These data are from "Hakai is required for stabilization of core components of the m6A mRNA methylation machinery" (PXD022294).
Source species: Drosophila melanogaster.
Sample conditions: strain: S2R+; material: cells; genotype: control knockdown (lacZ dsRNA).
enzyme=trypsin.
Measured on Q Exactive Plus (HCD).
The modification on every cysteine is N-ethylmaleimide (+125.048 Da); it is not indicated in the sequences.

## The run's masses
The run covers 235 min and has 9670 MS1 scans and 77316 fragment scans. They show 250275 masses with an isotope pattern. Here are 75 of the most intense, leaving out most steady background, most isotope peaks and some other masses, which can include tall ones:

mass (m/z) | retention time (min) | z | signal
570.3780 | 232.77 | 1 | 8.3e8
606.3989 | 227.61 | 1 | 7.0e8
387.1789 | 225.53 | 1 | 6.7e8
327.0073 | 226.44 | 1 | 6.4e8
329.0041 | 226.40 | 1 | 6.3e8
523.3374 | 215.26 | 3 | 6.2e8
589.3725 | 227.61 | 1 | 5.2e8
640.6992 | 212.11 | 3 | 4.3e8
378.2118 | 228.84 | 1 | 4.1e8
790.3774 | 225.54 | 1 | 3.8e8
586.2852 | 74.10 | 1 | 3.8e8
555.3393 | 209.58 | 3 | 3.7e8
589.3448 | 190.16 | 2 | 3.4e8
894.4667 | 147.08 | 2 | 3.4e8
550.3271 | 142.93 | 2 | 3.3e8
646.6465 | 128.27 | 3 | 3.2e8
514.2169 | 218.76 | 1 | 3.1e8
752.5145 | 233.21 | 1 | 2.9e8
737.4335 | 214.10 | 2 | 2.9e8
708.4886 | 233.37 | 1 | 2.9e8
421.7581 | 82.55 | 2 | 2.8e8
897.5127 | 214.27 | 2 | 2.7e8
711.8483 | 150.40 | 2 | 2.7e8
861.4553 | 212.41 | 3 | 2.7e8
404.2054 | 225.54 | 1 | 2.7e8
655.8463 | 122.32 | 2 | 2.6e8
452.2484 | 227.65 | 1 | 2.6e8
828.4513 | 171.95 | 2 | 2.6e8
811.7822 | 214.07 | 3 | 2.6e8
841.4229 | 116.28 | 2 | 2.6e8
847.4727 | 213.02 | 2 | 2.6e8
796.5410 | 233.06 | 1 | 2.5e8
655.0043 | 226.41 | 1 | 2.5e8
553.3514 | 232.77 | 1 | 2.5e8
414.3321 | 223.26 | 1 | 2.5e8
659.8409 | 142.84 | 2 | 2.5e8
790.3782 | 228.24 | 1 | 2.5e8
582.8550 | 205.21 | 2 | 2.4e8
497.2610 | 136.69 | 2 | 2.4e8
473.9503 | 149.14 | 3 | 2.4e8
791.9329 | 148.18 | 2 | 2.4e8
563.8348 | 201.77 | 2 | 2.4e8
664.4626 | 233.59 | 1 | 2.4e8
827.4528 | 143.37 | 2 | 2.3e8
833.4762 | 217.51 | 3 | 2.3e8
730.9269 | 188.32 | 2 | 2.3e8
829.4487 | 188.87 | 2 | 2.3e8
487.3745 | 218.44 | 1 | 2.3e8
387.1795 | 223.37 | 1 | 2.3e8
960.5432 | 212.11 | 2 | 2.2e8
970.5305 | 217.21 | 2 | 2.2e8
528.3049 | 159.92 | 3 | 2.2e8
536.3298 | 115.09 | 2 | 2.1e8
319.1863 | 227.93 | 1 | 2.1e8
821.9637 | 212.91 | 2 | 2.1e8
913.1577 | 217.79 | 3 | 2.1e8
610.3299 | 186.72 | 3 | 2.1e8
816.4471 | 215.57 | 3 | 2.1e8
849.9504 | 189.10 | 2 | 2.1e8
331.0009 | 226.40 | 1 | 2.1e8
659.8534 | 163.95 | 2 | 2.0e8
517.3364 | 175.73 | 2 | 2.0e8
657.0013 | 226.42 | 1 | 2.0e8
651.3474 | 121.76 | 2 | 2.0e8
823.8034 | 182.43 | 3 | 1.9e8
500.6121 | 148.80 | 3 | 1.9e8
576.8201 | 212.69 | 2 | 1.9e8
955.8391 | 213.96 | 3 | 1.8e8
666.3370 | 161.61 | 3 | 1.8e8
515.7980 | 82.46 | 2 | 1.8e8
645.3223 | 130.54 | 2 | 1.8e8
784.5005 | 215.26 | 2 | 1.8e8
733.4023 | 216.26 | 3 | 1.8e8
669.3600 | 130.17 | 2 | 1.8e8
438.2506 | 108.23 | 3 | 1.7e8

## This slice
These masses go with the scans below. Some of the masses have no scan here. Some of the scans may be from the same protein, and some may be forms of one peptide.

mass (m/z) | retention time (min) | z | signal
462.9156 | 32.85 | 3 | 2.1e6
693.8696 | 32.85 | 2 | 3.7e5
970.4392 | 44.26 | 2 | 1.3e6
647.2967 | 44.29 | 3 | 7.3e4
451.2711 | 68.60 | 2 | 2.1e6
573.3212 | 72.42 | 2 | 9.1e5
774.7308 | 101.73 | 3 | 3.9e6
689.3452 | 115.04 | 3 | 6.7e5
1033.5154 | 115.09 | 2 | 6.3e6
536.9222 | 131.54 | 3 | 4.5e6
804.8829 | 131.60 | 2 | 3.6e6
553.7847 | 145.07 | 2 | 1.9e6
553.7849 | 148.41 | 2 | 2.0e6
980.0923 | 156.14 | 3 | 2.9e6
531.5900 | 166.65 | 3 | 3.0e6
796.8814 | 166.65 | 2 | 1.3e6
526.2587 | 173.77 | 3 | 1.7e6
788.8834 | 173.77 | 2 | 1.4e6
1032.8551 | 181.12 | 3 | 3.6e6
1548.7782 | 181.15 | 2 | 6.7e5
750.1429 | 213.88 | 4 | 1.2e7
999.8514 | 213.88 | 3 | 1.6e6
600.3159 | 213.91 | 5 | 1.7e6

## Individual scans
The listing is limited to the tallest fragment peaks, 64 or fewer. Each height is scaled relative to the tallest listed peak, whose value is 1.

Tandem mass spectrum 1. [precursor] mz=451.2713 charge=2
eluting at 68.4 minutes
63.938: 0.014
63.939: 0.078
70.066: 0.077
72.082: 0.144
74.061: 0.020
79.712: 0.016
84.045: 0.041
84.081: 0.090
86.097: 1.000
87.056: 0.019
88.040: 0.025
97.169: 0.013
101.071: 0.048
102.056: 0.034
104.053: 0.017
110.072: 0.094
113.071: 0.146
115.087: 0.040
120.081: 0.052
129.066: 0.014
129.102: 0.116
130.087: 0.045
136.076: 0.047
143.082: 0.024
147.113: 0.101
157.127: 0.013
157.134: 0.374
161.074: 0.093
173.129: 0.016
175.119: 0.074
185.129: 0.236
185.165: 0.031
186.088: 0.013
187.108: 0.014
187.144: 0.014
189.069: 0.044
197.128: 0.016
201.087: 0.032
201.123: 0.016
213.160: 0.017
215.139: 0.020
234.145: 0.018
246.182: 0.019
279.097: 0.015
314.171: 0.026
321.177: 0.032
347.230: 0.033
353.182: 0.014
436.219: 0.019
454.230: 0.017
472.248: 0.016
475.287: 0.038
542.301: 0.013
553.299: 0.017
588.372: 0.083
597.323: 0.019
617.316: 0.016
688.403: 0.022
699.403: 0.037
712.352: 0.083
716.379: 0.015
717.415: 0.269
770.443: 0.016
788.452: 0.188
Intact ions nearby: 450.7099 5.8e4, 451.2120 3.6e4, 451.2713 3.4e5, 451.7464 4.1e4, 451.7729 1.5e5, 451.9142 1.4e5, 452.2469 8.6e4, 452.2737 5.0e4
Assigned peaks: {"147.113": "y1+ +K", "246.182": "y2+ +V", "347.230": "y3+ +T", "475.287": "y4+ +Q", "588.372": "y5+ +L", "717.415": "y6+ +E", "788.452": "y7+ +A", "185.129": "b2+ +LA", "314.171": "b3+ +E", "129.102": "y1-H2O+", "130.087": "y1-NH3+", "699.403": "y6-H2O+", "770.443": "y7-H2O+", "157.134": "a2+", "173.129": "int(TV-CO)", "201.087": "int(AE)", "201.123": "int(TV)", "72.082": "imm(V)", "74.061": "imm(T)", "84.045": "imm(E-H2O)", "84.081": "imm(K-NH3)", "86.097": "imm(L/I)", "101.071": "imm(Q)", "102.056": "imm(E)"}
What it could be:
- LAELQTVK (prob. 99%)

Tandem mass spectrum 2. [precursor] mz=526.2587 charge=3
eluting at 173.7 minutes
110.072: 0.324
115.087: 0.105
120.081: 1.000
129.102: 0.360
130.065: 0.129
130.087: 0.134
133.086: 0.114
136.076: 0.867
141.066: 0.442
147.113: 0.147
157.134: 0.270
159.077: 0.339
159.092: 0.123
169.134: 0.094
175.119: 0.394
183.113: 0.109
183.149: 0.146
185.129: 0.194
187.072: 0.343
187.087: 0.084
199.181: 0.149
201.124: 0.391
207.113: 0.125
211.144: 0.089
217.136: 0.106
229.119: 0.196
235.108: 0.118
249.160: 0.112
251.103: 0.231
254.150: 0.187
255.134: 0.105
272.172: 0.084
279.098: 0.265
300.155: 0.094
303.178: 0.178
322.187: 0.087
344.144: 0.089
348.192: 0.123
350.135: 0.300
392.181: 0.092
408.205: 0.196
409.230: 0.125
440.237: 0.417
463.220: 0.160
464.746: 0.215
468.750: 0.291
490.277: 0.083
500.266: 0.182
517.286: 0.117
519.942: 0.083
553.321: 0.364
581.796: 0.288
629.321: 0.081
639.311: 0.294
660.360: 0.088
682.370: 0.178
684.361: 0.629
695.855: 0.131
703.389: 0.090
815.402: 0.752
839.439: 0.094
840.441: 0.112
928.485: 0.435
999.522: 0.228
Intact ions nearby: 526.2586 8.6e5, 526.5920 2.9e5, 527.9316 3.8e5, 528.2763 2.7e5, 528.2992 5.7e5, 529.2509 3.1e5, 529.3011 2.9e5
Assigned peaks: {"175.119": "y1+ +R", "303.178": "y2+ +Q", "440.237": "y3+ +H", "553.321": "y4+ +L", "684.361": "y5+ +M", "815.402": "y6+ +M", "408.205": "y6++", "928.485": "y7+ +L", "464.746": "y7++", "999.522": "y8+ +A", "500.266": "y8++", "581.796": "y9++ +Y", "639.311": "y10++ +D", "695.855": "y11++ +L", "187.072": "b2+ +AD", "300.155": "b3+ +L", "159.077": "a2+", "157.134": "int(AL-CO)", "185.129": "int(AL)", "201.124": "int(DL-CO)", "207.113": "int(YA-CO)", "229.119": "int(DL)", "235.108": "int(YA)", "251.103": "int(DY-CO)", "279.098": "int(DY)", "344.144": "int(DLD)", "348.192": "int(YAL)", "350.135": "int(DYA)", "392.181": "int(LDY)", "463.220": "int(LDYA)", "110.072": "imm(H)", "136.076": "imm(Y)"}
What it could be:
- ADLDYALMMLHQR (prob. 99%)

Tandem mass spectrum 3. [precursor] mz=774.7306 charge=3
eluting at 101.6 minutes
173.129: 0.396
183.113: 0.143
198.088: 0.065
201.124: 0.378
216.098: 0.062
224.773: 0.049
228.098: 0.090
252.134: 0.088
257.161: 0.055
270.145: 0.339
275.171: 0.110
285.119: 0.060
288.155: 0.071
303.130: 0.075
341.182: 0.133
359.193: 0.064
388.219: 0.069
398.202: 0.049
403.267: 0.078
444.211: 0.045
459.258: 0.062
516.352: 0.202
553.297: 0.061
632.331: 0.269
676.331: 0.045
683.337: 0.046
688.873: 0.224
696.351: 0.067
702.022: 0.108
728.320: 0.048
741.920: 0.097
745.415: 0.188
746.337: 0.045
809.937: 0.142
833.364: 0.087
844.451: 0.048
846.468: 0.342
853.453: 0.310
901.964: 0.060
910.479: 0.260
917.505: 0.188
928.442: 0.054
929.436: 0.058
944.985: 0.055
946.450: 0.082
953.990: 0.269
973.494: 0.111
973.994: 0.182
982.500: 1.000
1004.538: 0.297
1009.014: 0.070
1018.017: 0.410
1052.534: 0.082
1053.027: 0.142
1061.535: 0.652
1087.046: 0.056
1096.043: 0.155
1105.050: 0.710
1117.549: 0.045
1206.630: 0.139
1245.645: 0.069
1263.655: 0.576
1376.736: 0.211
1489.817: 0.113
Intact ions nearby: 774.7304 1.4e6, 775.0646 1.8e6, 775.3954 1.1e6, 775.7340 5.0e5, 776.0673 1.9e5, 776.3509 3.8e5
Assigned peaks: {"275.171": "y2+ +QK", "403.267": "y3+ +K", "516.352": "y4+ +L", "388.219": "y7++ +GSD", "846.468": "y8+ +A", "917.505": "y9+ +A", "459.258": "y9++", "1004.538": "y10+ +S", "553.297": "y11++ +T", "1206.630": "y12+ +T", "1263.655": "y13+ +G", "632.331": "y13++", "1376.736": "y14+ +L", "688.873": "y14++", "1489.817": "y15+ +L", "745.415": "y15++", "809.937": "y16++ +E", "853.453": "y17++ +S", "910.479": "y18++ +N", "953.990": "y19++ +S", "982.500": "y20++ +G", "1018.017": "y21++ +A", "1061.535": "y22++ +S", "1105.050": "y23++ +S", "201.124": "b2+ +IS", "288.155": "b3+ +S", "359.193": "b4+ +A", "833.364": "b9+", "946.450": "b10+ +L", "257.161": "y2-H2O+", "1245.645": "y13-H2O+", "844.451": "y17-H2O++", "901.964": "y18-NH3++", "944.985": "y19-H2O++", "973.494": "y20-H2O++", "973.994": "y20-NH3++", "1009.014": "y21-H2O++", "1052.534": "y22-H2O++", "1053.027": "y22-NH3++", "1096.043": "y23-H2O++", "183.113": "b2-H2O+", "270.145": "b3-H2O+", "341.182": "b4-H2O+", "398.202": "b5-H2O+", "928.442": "b10-H2O+", "173.129": "a2+", "198.088": "int(SAG-H2O)", "216.098": "int(SAG)", "303.130": "int(SSAG)", "444.211": "int(NSEL)"}
What it could be:
- ISSAGSNSELLGTTSAAGSDLKQK (prob. 99%)

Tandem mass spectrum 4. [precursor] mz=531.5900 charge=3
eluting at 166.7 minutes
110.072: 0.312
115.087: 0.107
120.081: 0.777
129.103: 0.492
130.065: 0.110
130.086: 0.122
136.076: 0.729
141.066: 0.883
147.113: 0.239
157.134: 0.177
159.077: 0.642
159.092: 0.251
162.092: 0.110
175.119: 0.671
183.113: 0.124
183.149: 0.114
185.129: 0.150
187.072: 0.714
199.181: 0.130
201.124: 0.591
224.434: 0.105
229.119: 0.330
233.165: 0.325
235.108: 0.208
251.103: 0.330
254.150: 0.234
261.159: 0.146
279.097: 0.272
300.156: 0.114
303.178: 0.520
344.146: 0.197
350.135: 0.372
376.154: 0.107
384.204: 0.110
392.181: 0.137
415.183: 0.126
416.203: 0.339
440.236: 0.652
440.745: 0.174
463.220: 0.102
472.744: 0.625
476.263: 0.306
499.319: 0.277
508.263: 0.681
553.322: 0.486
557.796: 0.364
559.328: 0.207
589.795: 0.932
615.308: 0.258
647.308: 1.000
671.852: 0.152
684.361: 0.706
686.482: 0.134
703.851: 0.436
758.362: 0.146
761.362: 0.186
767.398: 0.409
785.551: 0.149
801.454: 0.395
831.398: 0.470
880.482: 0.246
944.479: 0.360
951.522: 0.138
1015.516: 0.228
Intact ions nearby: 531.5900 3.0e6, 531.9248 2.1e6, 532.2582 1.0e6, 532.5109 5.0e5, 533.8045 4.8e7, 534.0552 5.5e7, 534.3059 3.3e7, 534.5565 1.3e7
Compared with scan 2, the neutral mass is about 15.99 Da heavier. Shared peaks include scan 2's b2+, b3+, y1+, y2+, y3+, y4+ and y5+. Shifted by that mass, divided by the ion's charge: scan 2's y6+ to 831.398, y6++ to 416.203, y7+ to 944.479, y7++ to 472.744, y8+ to 1015.516.
Assigned peaks: {"175.119": "y1+ +R", "303.178": "y2+ +Q", "440.236": "y3+ +H", "553.322": "y4+ +L", "684.361": "y5+ +M", "831.398": "y6+ +M[Oxidation]", "416.203": "y6++", "944.479": "y7+ +L", "472.744": "y7++", "1015.516": "y8+ +A", "508.263": "y8++", "589.795": "y9++ +Y", "647.308": "y10++ +D", "703.851": "y11++ +L", "761.362": "y12++ +D", "187.072": "b2+ +AD", "300.156": "b3+ +L", "415.183": "b4+ +D", "767.398": "y6-CH4SO+", "384.204": "y6-CH4SO++", "880.482": "y7-CH4SO+", "440.745": "y7-CH4SO++", "951.522": "y8-CH4SO+", "476.263": "y8-CH4SO++", "557.796": "y9-CH4SO++", "615.308": "y10-CH4SO++", "671.852": "y11-CH4SO++", "159.077": "a2+", "157.134": "int(AL-CO)", "185.129": "int(AL)", "201.124": "int(DL-CO)", "229.119": "int(DL)", "235.108": "int(YA)", "251.103": "int(DY-CO)", "279.097": "int(DY)", "344.146": "int(DLD)", "350.135": "int(DYA)", "392.181": "int(LDY)", "463.220": "int(LDYA)", "110.072": "imm(H)", "136.076": "imm(Y)"}
What it could be:
- ADLDYALM[Oxidation]MLHQR (prob. 95%)

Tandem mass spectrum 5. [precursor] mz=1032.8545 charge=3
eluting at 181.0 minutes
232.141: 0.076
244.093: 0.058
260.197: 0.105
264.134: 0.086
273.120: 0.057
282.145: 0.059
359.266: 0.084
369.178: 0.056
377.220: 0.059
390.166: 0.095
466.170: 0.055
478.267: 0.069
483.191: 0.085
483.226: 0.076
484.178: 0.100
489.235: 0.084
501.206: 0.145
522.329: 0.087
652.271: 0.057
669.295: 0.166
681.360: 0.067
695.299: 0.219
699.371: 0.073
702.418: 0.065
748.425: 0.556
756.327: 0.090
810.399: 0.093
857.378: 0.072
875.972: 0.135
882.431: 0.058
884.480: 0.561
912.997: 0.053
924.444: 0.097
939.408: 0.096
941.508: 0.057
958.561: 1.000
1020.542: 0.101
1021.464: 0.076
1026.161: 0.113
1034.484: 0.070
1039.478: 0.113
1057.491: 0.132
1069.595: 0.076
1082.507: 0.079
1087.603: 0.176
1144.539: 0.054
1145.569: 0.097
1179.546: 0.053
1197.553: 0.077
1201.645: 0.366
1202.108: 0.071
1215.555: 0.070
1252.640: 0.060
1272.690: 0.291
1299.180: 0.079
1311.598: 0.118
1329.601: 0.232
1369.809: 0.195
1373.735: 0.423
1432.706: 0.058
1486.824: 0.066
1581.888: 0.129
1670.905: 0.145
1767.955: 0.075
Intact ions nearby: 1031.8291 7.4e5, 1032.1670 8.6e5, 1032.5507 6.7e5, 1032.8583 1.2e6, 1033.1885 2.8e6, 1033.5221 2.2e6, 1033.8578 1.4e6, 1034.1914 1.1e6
Assigned peaks: {"260.197": "y2+ +LK", "359.266": "y3+ +V", "522.329": "y4+ +Y", "748.425": "y6+ +PE", "958.561": "y8+ +PL", "1087.603": "y9+ +E", "1201.645": "y10+ +N", "1272.690": "y11+ +A", "1373.735": "y12+ +T", "1486.824": "y13+ +L", "1670.905": "y15+ +PS", "1767.955": "y16+ +P", "884.480": "y16++", "912.997": "y17++ +G", "941.508": "y18++ +G", "1020.542": "y20++ +SA", "273.120": "b4+", "501.206": "b7+ +GGN", "669.295": "b9+ +PA", "756.327": "b10+ +S", "857.378": "b11+ +T", "1057.491": "b13+ +TV", "1215.555": "b15+ +SA", "1329.601": "b17+ +GG", "1069.595": "y9-H2O+", "875.972": "y16-NH3++", "483.191": "b7-H2O+", "484.178": "b7-NH3+", "652.271": "b9-NH3+", "1039.478": "b13-H2O+", "1197.553": "b15-H2O+", "1311.598": "b17-H2O+", "244.093": "int(NE)", "264.134": "int(PPS-H2O)", "282.145": "int(PPS)", "390.166": "int(PEY)", "489.235": "int(PEYV)", "699.371": "int(PLPEYV)"}
What it could be:
- GGASGGNPASTTVSAGGPPSLTANEPLPEYVLK (prob. 99%)

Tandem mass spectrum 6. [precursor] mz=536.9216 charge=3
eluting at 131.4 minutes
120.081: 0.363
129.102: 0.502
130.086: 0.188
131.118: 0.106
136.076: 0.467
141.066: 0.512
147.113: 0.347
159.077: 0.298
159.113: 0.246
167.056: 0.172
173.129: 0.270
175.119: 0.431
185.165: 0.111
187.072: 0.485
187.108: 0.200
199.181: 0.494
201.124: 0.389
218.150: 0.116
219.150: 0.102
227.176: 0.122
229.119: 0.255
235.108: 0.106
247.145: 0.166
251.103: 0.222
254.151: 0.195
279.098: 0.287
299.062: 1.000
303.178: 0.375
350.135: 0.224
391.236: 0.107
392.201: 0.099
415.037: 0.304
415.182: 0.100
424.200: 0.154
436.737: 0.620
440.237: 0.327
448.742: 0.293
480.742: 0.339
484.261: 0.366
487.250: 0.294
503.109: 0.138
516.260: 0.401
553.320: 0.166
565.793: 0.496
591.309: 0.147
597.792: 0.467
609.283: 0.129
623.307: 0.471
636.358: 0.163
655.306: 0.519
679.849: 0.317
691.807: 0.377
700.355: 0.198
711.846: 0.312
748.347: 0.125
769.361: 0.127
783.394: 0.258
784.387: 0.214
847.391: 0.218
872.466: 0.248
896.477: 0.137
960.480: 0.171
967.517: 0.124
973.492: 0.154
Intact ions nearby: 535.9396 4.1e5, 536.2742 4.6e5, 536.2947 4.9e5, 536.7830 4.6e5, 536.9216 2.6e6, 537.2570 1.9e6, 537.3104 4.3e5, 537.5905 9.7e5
Compared with scan 4, the neutral mass is about 15.99 Da heavier. Shared peaks include scan 4's b2+, b4+, y1+, y2+, y3+ and y4+. Moved by the same mass, divided by the ion's charge: scan 4's y5+ to 700.355, y6+ to 847.391, y6++ to 424.200, y7+ to 960.480, y7++ to 480.742.
Assigned peaks: {"175.119": "y1+ +R", "303.178": "y2+ +Q", "440.237": "y3+ +H", "553.320": "y4+ +L", "700.355": "y5+ +M[Oxidation]", "847.391": "y6+ +M[Oxidation]", "424.200": "y6++", "960.480": "y7+ +L", "480.742": "y7++", "516.260": "y8++ +A", "597.792": "y9++ +Y", "655.306": "y10++ +D", "711.846": "y11++ +L", "769.361": "y12++ +D", "187.072": "b2+ +AD", "415.182": "b4+ +LD", "636.358": "y5-CH4SO+", "783.394": "y6-CH4SO+", "392.201": "y6-CH4SO++", "896.477": "y7-CH4SO+", "448.742": "y7-CH4SO++", "967.517": "y8-CH4SO+", "484.261": "y8-CH4SO++", "565.793": "y9-CH4SO++", "623.307": "y10-CH4SO++", "679.849": "y11-CH4SO++", "159.077": "a2+", "350.135": "int(DYA)", "136.076": "imm(Y)"}
What it could be:
- ADLDYALM[Oxidation]M[Oxidation]LHQR (prob. 99%)

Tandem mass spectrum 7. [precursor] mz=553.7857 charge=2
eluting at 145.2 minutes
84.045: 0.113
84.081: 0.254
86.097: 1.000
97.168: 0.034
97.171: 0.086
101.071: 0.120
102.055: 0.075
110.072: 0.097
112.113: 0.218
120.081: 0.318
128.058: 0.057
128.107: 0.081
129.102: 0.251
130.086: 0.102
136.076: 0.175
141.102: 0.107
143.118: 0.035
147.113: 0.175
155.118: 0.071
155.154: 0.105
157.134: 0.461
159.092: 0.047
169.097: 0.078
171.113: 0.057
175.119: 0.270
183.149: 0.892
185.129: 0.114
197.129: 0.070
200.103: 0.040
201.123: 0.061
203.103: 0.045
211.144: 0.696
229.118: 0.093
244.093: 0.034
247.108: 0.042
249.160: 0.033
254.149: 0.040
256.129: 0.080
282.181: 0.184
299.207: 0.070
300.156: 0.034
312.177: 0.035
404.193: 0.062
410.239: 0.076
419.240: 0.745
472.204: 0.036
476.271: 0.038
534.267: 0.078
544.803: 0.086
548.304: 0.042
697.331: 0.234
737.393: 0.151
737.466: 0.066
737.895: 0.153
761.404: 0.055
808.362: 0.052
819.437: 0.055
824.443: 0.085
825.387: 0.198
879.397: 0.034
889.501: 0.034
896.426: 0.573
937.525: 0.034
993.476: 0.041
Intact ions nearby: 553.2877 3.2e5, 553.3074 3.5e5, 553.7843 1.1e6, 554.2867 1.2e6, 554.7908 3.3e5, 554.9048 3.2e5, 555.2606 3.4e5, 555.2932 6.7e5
Assigned peaks: {"175.119": "y1+ +R", "419.240": "y3+ +PF", "534.267": "y4+ +D", "697.331": "y5+ +Y", "825.387": "y6+ +Q", "896.426": "y7+ +A", "211.144": "b2+ +[Delta:H(2)C(2)]-LA", "282.181": "b3+ +A", "410.239": "b4+ +Q", "808.362": "y6-NH3+", "404.193": "y6-H2O++", "879.397": "y7-NH3+", "112.113": "a1+", "183.149": "a2+", "200.103": "int(AQ)", "84.045": "imm(Q-NH3)", "86.097": "imm(L/I)", "101.071": "imm(Q)", "120.081": "imm(F)", "136.076": "imm(Y)"}
What it could be:
- [Delta:H(2)C(2)]-LAAQYDPFR (prob. 60%)

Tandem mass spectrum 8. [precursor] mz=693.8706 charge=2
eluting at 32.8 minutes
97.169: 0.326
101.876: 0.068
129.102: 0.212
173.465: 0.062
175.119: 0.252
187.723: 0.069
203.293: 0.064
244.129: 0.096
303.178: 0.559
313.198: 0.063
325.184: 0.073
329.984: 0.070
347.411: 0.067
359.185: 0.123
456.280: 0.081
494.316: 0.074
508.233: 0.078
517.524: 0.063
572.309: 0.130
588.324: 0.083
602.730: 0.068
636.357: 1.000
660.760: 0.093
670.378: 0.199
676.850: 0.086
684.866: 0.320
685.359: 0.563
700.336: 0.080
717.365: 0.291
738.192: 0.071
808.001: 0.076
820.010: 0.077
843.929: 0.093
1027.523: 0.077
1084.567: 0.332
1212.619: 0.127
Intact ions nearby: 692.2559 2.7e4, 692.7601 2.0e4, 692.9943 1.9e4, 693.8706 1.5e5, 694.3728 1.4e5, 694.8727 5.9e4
Assigned peaks: {"175.119": "y1+ +R", "303.178": "y2+ +Q", "588.324": "y4+ +RE", "717.365": "y5+ +E", "359.185": "y5++", "572.309": "y9++", "636.357": "y10++ +K", "244.129": "b2+ +DK", "456.280": "b4+ +VI", "670.378": "b6+ +VD", "1084.567": "b9+ +ERE", "1212.619": "b10+ +Q", "700.336": "y5-NH3+", "1027.523": "y8-NH3+", "325.184": "b3-H2O+", "684.866": "precursor-H2O++", "685.359": "precursor-NH3++"}
What it could be:
- DKVIVDEREQR (prob. 99%)

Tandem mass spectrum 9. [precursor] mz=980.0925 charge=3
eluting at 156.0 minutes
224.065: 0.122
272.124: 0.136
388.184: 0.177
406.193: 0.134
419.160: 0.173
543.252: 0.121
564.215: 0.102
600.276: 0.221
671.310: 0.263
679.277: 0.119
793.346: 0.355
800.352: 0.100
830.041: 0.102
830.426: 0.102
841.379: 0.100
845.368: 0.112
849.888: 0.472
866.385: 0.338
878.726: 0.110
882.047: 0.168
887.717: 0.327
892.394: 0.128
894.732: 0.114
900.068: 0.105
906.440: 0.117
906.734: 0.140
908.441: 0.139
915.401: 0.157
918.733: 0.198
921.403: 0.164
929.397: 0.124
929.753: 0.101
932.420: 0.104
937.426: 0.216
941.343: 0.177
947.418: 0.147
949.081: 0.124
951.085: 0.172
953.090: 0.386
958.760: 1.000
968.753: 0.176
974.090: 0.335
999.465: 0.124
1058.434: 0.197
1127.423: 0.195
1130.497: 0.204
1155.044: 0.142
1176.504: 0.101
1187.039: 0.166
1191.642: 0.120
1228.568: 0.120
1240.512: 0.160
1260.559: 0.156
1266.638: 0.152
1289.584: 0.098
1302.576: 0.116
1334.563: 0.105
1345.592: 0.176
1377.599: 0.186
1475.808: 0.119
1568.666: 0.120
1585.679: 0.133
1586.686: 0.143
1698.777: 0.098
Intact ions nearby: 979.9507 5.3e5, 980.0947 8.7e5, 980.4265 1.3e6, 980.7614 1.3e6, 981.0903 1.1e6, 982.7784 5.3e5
Assigned peaks: {"406.193": "y4+", "543.252": "y5+ +H", "600.276": "y6+ +G", "671.310": "y7+ +A", "800.352": "y8+ +E", "929.397": "y9+ +E", "1058.434": "y10+ +E", "1585.679": "y15+", "793.346": "y15++", "1698.777": "y16+ +L", "849.888": "y16++", "906.440": "y17++ +I", "999.465": "y18++ +W", "1130.497": "y20++ +M[Oxidation]D", "1187.039": "y21++ +L", "1377.599": "y24++ +SMM[Dioxidation]", "918.733": "y24+++", "951.085": "y25+++ +P", "272.124": "b3+ +SPS", "679.277": "b6+ +MM[Dioxidation]L", "941.343": "b8+ +M[Oxidation]D", "1127.423": "b9+ +W", "1240.512": "b10+ +I", "388.184": "y4-H2O+", "1568.666": "y15-NH3+", "841.379": "y16-NH3++", "1155.044": "y21-CH4SO++", "1345.592": "y24-CH4SO++", "1176.504": "b10-CH4SO+", "1289.584": "b11-CH4SO+", "932.420": "b16-NH3++", "958.760": "precursor-CH4SO+++", "974.090": "precursor-H2O+++", "1586.686": "y15+ isotope"}
What it could be:
- SPSMM[Dioxidation]LM[Oxidation]DWILGNNNKEEEAGHQTTG (prob. 50%)
- SPSM[Dioxidation]MLM[Oxidation]DWILGNNNKEEEAGHQTTG (prob. 40%)

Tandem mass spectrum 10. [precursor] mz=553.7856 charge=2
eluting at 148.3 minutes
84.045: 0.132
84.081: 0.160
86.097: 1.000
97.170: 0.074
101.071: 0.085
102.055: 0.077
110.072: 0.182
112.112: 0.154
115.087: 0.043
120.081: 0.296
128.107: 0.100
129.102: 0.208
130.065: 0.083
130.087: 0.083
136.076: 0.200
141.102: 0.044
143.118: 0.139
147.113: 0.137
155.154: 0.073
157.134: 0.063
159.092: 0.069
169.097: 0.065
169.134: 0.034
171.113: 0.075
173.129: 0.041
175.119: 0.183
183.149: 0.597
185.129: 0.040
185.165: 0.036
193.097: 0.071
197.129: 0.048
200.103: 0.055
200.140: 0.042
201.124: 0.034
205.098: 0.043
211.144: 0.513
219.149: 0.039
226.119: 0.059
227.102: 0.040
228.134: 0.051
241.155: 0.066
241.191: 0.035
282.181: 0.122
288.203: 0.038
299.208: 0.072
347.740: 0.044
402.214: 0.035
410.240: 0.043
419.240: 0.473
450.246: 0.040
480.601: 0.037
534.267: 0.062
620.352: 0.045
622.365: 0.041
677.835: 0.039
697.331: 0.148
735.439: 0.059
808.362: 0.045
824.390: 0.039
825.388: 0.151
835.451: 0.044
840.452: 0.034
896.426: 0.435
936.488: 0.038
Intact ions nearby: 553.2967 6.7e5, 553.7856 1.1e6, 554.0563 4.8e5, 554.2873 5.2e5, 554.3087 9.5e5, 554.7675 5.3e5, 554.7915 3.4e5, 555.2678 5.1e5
Assigned peaks: {"175.119": "y1+ +R", "419.240": "y3+ +PF", "534.267": "y4+ +D", "697.331": "y5+ +Y", "825.388": "y6+ +Q", "896.426": "y7+ +A", "211.144": "b2+ +[Delta:H(2)C(2)]-LA", "282.181": "b3+ +A", "410.240": "b4+ +Q", "402.214": "y3-NH3+", "808.362": "y6-NH3+", "112.112": "a1+", "183.149": "a2+", "200.103": "int(AQ)", "84.045": "imm(Q-NH3)", "86.097": "imm(L/I)", "101.071": "imm(Q)", "120.081": "imm(F)", "136.076": "imm(Y)"}
What it could be:
- [Delta:H(2)C(2)]-LAAQYDPFR (prob. 85%)

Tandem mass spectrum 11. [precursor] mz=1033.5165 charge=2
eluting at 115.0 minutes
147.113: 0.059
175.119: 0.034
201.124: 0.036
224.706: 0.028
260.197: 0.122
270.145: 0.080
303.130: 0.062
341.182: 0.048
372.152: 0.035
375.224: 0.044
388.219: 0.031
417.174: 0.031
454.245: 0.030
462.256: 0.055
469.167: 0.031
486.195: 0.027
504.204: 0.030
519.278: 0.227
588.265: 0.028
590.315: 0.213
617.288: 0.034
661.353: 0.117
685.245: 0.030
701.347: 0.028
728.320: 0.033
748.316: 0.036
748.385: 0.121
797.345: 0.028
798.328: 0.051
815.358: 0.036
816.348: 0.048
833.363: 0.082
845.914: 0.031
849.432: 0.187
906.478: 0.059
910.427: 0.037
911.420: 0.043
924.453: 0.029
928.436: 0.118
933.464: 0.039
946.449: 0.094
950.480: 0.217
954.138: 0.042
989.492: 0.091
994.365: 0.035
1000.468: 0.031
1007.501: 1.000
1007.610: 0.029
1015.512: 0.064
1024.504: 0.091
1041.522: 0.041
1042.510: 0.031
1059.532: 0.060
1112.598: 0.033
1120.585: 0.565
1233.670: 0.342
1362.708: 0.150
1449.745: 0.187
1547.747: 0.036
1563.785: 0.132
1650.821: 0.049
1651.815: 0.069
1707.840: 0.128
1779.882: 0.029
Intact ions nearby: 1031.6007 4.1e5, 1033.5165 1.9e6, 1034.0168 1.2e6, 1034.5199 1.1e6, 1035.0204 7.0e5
Compared with scan 3, the neutral mass is about 256.15 Da lighter. Recurring here: scan 3's b2+, b9+ and b10+. Moved by the same mass: that scan's y3+ to 147.113 (y1+ here), y4+ to 260.197 (y2+ here), y8+ to 590.315 (y6+ here), y9+ to 661.353 (y7+ here), y10+ to 748.385 (y8+ here).
Assigned peaks: {"147.113": "y1+ +K", "260.197": "y2+ +L", "375.224": "y3+ +D", "462.256": "y4+ +S", "519.278": "y5+ +G", "590.315": "y6+ +A", "661.353": "y7+ +A", "748.385": "y8+ +S", "849.432": "y9+ +T", "950.480": "y10+ +T", "1007.501": "y11+ +G", "1120.585": "y12+ +L", "1233.670": "y13+ +L", "1362.708": "y14+ +E", "1449.745": "y15+ +S", "1563.785": "y16+ +N", "1650.821": "y17+ +S", "1707.840": "y18+ +G", "933.464": "y20++ +SA", "201.124": "b2+ +IS", "617.288": "b7+", "833.363": "b9+ +SE", "946.449": "b10+ +L", "1059.532": "b11+ +L", "1547.747": "b17+", "989.492": "y11-H2O+", "845.914": "y18-NH3++", "924.453": "y20-H2O++", "270.145": "b3-H2O+", "341.182": "b4-H2O+", "815.358": "b9-H2O+", "928.436": "b10-H2O+", "1041.522": "b11-H2O+", "1042.510": "b11-NH3+", "1024.504": "precursor-H2O++", "303.130": "int(SSAG)", "1651.815": "y17+ isotope"}
What it could be:
- ISSAGSNSELLGTTSAAGSDLK (prob. 99%)

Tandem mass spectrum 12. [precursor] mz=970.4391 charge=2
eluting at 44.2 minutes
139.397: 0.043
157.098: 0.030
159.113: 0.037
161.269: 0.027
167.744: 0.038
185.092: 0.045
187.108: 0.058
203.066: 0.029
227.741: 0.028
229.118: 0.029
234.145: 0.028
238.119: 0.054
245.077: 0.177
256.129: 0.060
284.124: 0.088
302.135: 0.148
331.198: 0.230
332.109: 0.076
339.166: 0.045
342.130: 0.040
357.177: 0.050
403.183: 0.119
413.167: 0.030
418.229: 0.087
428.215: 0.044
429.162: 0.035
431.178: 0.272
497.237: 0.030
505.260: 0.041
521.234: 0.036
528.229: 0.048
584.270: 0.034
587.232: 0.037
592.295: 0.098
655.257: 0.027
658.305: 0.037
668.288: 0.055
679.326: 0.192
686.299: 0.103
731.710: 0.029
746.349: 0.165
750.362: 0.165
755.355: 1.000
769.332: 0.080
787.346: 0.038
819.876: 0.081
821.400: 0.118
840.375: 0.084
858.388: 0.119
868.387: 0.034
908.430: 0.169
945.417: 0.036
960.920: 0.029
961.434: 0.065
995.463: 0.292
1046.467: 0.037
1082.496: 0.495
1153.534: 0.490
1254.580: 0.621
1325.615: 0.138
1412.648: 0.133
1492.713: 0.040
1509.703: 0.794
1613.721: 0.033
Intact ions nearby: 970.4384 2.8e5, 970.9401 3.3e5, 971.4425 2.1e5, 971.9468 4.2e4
Assigned peaks: {"234.145": "y2+ +SK", "331.198": "y3+ +P", "418.229": "y4+ +S", "505.260": "y5+ +S", "592.295": "y6+ +S", "679.326": "y7+ +S", "750.362": "y8+ +A", "821.400": "y9+ +A", "908.430": "y10+ +S", "995.463": "y11+ +S", "1082.496": "y12+ +S", "1153.534": "y13+ +A", "1254.580": "y14+ +T", "1325.615": "y15+ +A", "1412.648": "y16+ +S", "1509.703": "y17+ +P", "755.355": "y17++", "819.876": "y18++ +E", "187.108": "b2+ +VS", "302.135": "b3+ +D", "431.178": "b4+ +E", "528.229": "b5+ +P", "686.299": "b7+ +SA", "787.346": "b8+ +T", "858.388": "b9+ +A", "945.417": "b10+ +S", "746.349": "y17-H2O++", "868.387": "y19-H2O++", "284.124": "b3-H2O+", "413.167": "b4-H2O+", "668.288": "b7-H2O+", "769.332": "b8-H2O+", "840.375": "b9-H2O+", "159.113": "a2+", "403.183": "a4+", "658.305": "a7+", "961.434": "precursor-H2O++", "157.098": "int(PS-CO)", "185.092": "int(PS)", "203.066": "int(SD)", "238.119": "int(PSA-H2O)", "245.077": "int(DE)", "256.129": "int(PSA)", "332.109": "int(SDE)", "342.130": "int(DEP)", "357.177": "int(PSAT)", "428.215": "int(PSATA)", "429.162": "int(SDEP)"}
What it could be:
- VSDEPSATASSSAASSSSPSK (prob. 99%)

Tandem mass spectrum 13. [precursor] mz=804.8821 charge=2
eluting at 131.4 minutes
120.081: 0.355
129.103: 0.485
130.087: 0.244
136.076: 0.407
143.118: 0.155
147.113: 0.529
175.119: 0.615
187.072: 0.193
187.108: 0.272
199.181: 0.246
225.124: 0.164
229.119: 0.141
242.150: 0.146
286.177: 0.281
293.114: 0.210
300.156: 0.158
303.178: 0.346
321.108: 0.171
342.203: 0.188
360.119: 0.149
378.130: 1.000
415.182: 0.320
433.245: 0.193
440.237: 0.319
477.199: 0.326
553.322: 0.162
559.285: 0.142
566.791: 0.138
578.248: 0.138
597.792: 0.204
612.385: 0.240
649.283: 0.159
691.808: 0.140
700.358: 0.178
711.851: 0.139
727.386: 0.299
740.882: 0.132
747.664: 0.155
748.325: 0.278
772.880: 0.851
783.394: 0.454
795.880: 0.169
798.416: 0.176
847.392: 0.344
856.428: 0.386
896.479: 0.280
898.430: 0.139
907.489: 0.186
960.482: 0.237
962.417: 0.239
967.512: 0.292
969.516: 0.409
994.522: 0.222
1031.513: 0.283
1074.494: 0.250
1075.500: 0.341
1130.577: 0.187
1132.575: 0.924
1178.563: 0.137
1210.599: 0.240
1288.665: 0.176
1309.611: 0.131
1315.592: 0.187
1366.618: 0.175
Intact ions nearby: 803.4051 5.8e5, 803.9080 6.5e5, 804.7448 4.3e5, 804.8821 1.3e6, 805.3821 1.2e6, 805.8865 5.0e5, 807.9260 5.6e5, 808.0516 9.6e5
The same neutral mass as scan 6, at another charge and at about the same time. Recurring here: scan 6's y2+, y3+, y4+, y5+, y6+, y7+, y9++ and y11++.
Assigned peaks: {"175.119": "y1+ +R", "303.178": "y2+ +Q", "440.237": "y3+ +H", "553.322": "y4+ +L", "700.358": "y5+ +M[Oxidation]", "847.392": "y6+ +M[Oxidation]", "960.482": "y7+ +L", "1031.513": "y8+ +A", "597.792": "y9++ +Y", "1309.611": "y10+ +D", "711.851": "y11++ +L", "187.072": "b2+ +AD", "300.156": "b3+ +L", "415.182": "b4+ +D", "578.248": "b5+ +Y", "649.283": "b6+ +A", "783.394": "y6-CH4SO+", "896.479": "y7-CH4SO+", "967.512": "y8-CH4SO+", "1130.577": "y9-CH4SO+", "772.880": "precursor-CH4SO++", "795.880": "precursor-H2O++", "136.076": "imm(Y)"}
What it could be:
- ADLDYALM[Oxidation]M[Oxidation]LHQR (prob. 99%)

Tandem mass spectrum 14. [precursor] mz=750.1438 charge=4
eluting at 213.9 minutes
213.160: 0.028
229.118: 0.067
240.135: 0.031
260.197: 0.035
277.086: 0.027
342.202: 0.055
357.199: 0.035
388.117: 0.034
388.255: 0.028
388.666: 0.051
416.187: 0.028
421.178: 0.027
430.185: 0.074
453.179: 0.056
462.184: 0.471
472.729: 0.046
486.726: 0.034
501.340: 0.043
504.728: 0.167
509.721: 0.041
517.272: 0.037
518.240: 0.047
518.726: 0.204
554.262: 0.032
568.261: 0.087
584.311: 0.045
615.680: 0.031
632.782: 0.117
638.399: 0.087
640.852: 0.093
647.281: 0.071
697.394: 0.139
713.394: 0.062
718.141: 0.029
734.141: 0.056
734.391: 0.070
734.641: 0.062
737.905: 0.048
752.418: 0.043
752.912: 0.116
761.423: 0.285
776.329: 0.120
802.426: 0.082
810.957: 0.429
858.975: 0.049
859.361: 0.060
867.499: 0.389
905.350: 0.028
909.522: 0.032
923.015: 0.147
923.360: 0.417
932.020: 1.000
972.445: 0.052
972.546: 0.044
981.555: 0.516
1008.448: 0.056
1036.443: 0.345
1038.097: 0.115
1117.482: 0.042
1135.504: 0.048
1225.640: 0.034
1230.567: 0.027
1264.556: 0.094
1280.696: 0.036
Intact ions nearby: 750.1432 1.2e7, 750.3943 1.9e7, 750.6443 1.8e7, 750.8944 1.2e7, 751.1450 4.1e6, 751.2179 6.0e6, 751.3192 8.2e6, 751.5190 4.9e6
Assigned peaks: {"260.197": "y2+ +LK", "388.255": "y3+ +Q", "501.340": "y4+ +L", "638.399": "y5+ +H", "909.522": "y7+ +RD", "584.311": "y9++ +EE", "1280.696": "y10+ +L", "640.852": "y10++", "697.394": "y11++ +L", "761.423": "y12++ +Q", "810.957": "y13++ +V", "867.499": "y14++ +L", "932.020": "y15++ +E", "981.555": "y16++ +V", "1038.097": "y17++ +I", "518.240": "b4+", "647.281": "b5+ +E", "776.329": "b6+ +E", "388.666": "b6++", "923.360": "b7+ +M[Oxidation]", "462.184": "b7++", "1036.443": "b8+ +I", "518.726": "b8++", "1135.504": "b9+ +V", "568.261": "b9++", "1264.556": "b10+ +E", "632.782": "b10++", "752.418": "y12-H2O++", "752.912": "y12-NH3++", "923.015": "y15-H2O++", "972.546": "y16-H2O++", "859.361": "b7-CH4SO+", "905.350": "b7-H2O+", "453.179": "b7-H2O++", "972.445": "b8-CH4SO+", "509.721": "b8-H2O++", "1008.448": "a8+", "734.141": "precursor-CH4SO++++", "213.160": "int(IV)", "229.118": "int(VE)", "277.086": "int(EM[Oxidation])", "342.202": "int(IVE)", "734.391": "precursor-CH4SO++++ isotope", "734.641": "precursor-CH4SO++++ 2nd isotope"}
What it could be:
- DM[Oxidation]RVEEM[Oxidation]IVELVQLLEERDHLQLK (prob. 90%)

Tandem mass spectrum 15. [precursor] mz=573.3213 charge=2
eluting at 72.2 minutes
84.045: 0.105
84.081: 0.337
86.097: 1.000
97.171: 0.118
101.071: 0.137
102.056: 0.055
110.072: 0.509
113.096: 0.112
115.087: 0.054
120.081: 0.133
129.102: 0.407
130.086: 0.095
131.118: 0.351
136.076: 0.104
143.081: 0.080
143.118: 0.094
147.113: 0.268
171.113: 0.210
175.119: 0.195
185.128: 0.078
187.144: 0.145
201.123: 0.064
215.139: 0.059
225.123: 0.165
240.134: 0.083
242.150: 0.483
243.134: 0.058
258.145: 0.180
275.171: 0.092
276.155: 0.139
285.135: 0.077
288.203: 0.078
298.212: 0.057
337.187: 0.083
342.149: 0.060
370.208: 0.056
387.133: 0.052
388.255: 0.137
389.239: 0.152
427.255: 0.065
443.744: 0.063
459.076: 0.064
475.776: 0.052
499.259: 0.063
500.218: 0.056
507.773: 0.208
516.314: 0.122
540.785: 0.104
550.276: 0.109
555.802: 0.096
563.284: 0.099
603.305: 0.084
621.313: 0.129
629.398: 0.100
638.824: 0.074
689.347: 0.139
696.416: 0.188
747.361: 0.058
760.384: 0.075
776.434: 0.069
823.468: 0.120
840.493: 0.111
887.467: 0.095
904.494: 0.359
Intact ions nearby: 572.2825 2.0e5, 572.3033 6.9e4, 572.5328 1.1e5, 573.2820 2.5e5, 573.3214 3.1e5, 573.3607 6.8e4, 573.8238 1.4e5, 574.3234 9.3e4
Assigned peaks: {"147.113": "y1+ +K", "275.171": "y2+ +Q", "388.255": "y3+ +L", "516.314": "y4+ +Q", "629.398": "y5+ +L", "776.434": "y6+ +M[Oxidation]", "904.494": "y7+ +Q", "242.150": "b2+ +LQ", "370.208": "b3+ +Q", "129.102": "y1-H2O+", "130.086": "y1-NH3+", "258.145": "y2-NH3+", "840.493": "y7-CH4SO+", "887.467": "y7-NH3+", "225.123": "b2-NH3+", "500.218": "b4-NH3+", "84.045": "imm(Q-NH3)", "84.081": "imm(K-NH3)", "86.097": "imm(L/I)", "101.071": "imm(Q)"}
What it could be:
- LQQM[Oxidation]LQLQK (prob. 99%)

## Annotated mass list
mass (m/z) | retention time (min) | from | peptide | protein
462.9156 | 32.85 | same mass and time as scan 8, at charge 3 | DKVIVDEREQR | lva
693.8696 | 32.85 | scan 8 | DKVIVDEREQR | lva
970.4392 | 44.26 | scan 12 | VSDEPSATASSSAASSSSPSK | lva
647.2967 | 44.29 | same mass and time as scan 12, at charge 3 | VSDEPSATASSSAASSSSPSK | lva
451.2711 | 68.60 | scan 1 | LAELQTVK | lva
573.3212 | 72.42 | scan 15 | LQQM[Oxidation]LQLQK | lva
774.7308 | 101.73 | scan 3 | ISSAGSNSELLGTTSAAGSDLKQK | lva
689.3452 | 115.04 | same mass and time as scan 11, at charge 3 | ISSAGSNSELLGTTSAAGSDLK | lva
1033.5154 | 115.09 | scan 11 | ISSAGSNSELLGTTSAAGSDLK | lva
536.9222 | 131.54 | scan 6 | ADLDYALM[Oxidation]M[Oxidation]LHQR | lva
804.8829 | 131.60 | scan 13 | ADLDYALM[Oxidation]M[Oxidation]LHQR | lva
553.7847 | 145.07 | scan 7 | [Delta:H(2)C(2)]-LAAQYDPFR (uncertain) | lva, if the peptide is right
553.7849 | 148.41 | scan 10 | [Delta:H(2)C(2)]-LAAQYDPFR | lva
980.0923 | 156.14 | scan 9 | SPSMM[Dioxidation]LM[Oxidation]DWILGNNNKEEEAGHQTTG (site uncertain) | lva
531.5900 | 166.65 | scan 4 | ADLDYALM[Oxidation]MLHQR | lva
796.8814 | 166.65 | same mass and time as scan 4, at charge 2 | ADLDYALM[Oxidation]MLHQR | lva
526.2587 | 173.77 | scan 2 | ADLDYALMMLHQR | lva
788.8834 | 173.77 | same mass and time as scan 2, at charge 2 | ADLDYALMMLHQR | lva
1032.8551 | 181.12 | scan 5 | GGASGGNPASTTVSAGGPPSLTANEPLPEYVLK | lva
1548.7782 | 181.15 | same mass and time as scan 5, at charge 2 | GGASGGNPASTTVSAGGPPSLTANEPLPEYVLK | lva
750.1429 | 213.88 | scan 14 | DM[Oxidation]RVEEM[Oxidation]IVELVQLLEERDHLQLK | lva
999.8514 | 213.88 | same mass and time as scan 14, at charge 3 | DM[Oxidation]RVEEM[Oxidation]IVELVQLLEERDHLQLK | lva
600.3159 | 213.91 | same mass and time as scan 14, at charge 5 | DM[Oxidation]RVEEM[Oxidation]IVELVQLLEERDHLQLK | lva

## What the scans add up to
- Scans 1, 2, 3, 4, 5, 6, 8, 9, 10, 11, 12, 13, 14 and 15: 11 peptides of Protein lava lamp (lva, Q8MSS1). These scans cover residues 2541-2549, 2554-2623, 2638-2690, 2694-2713 and 2754-2779 of its 2779 residues. Scan 7 may belong here too.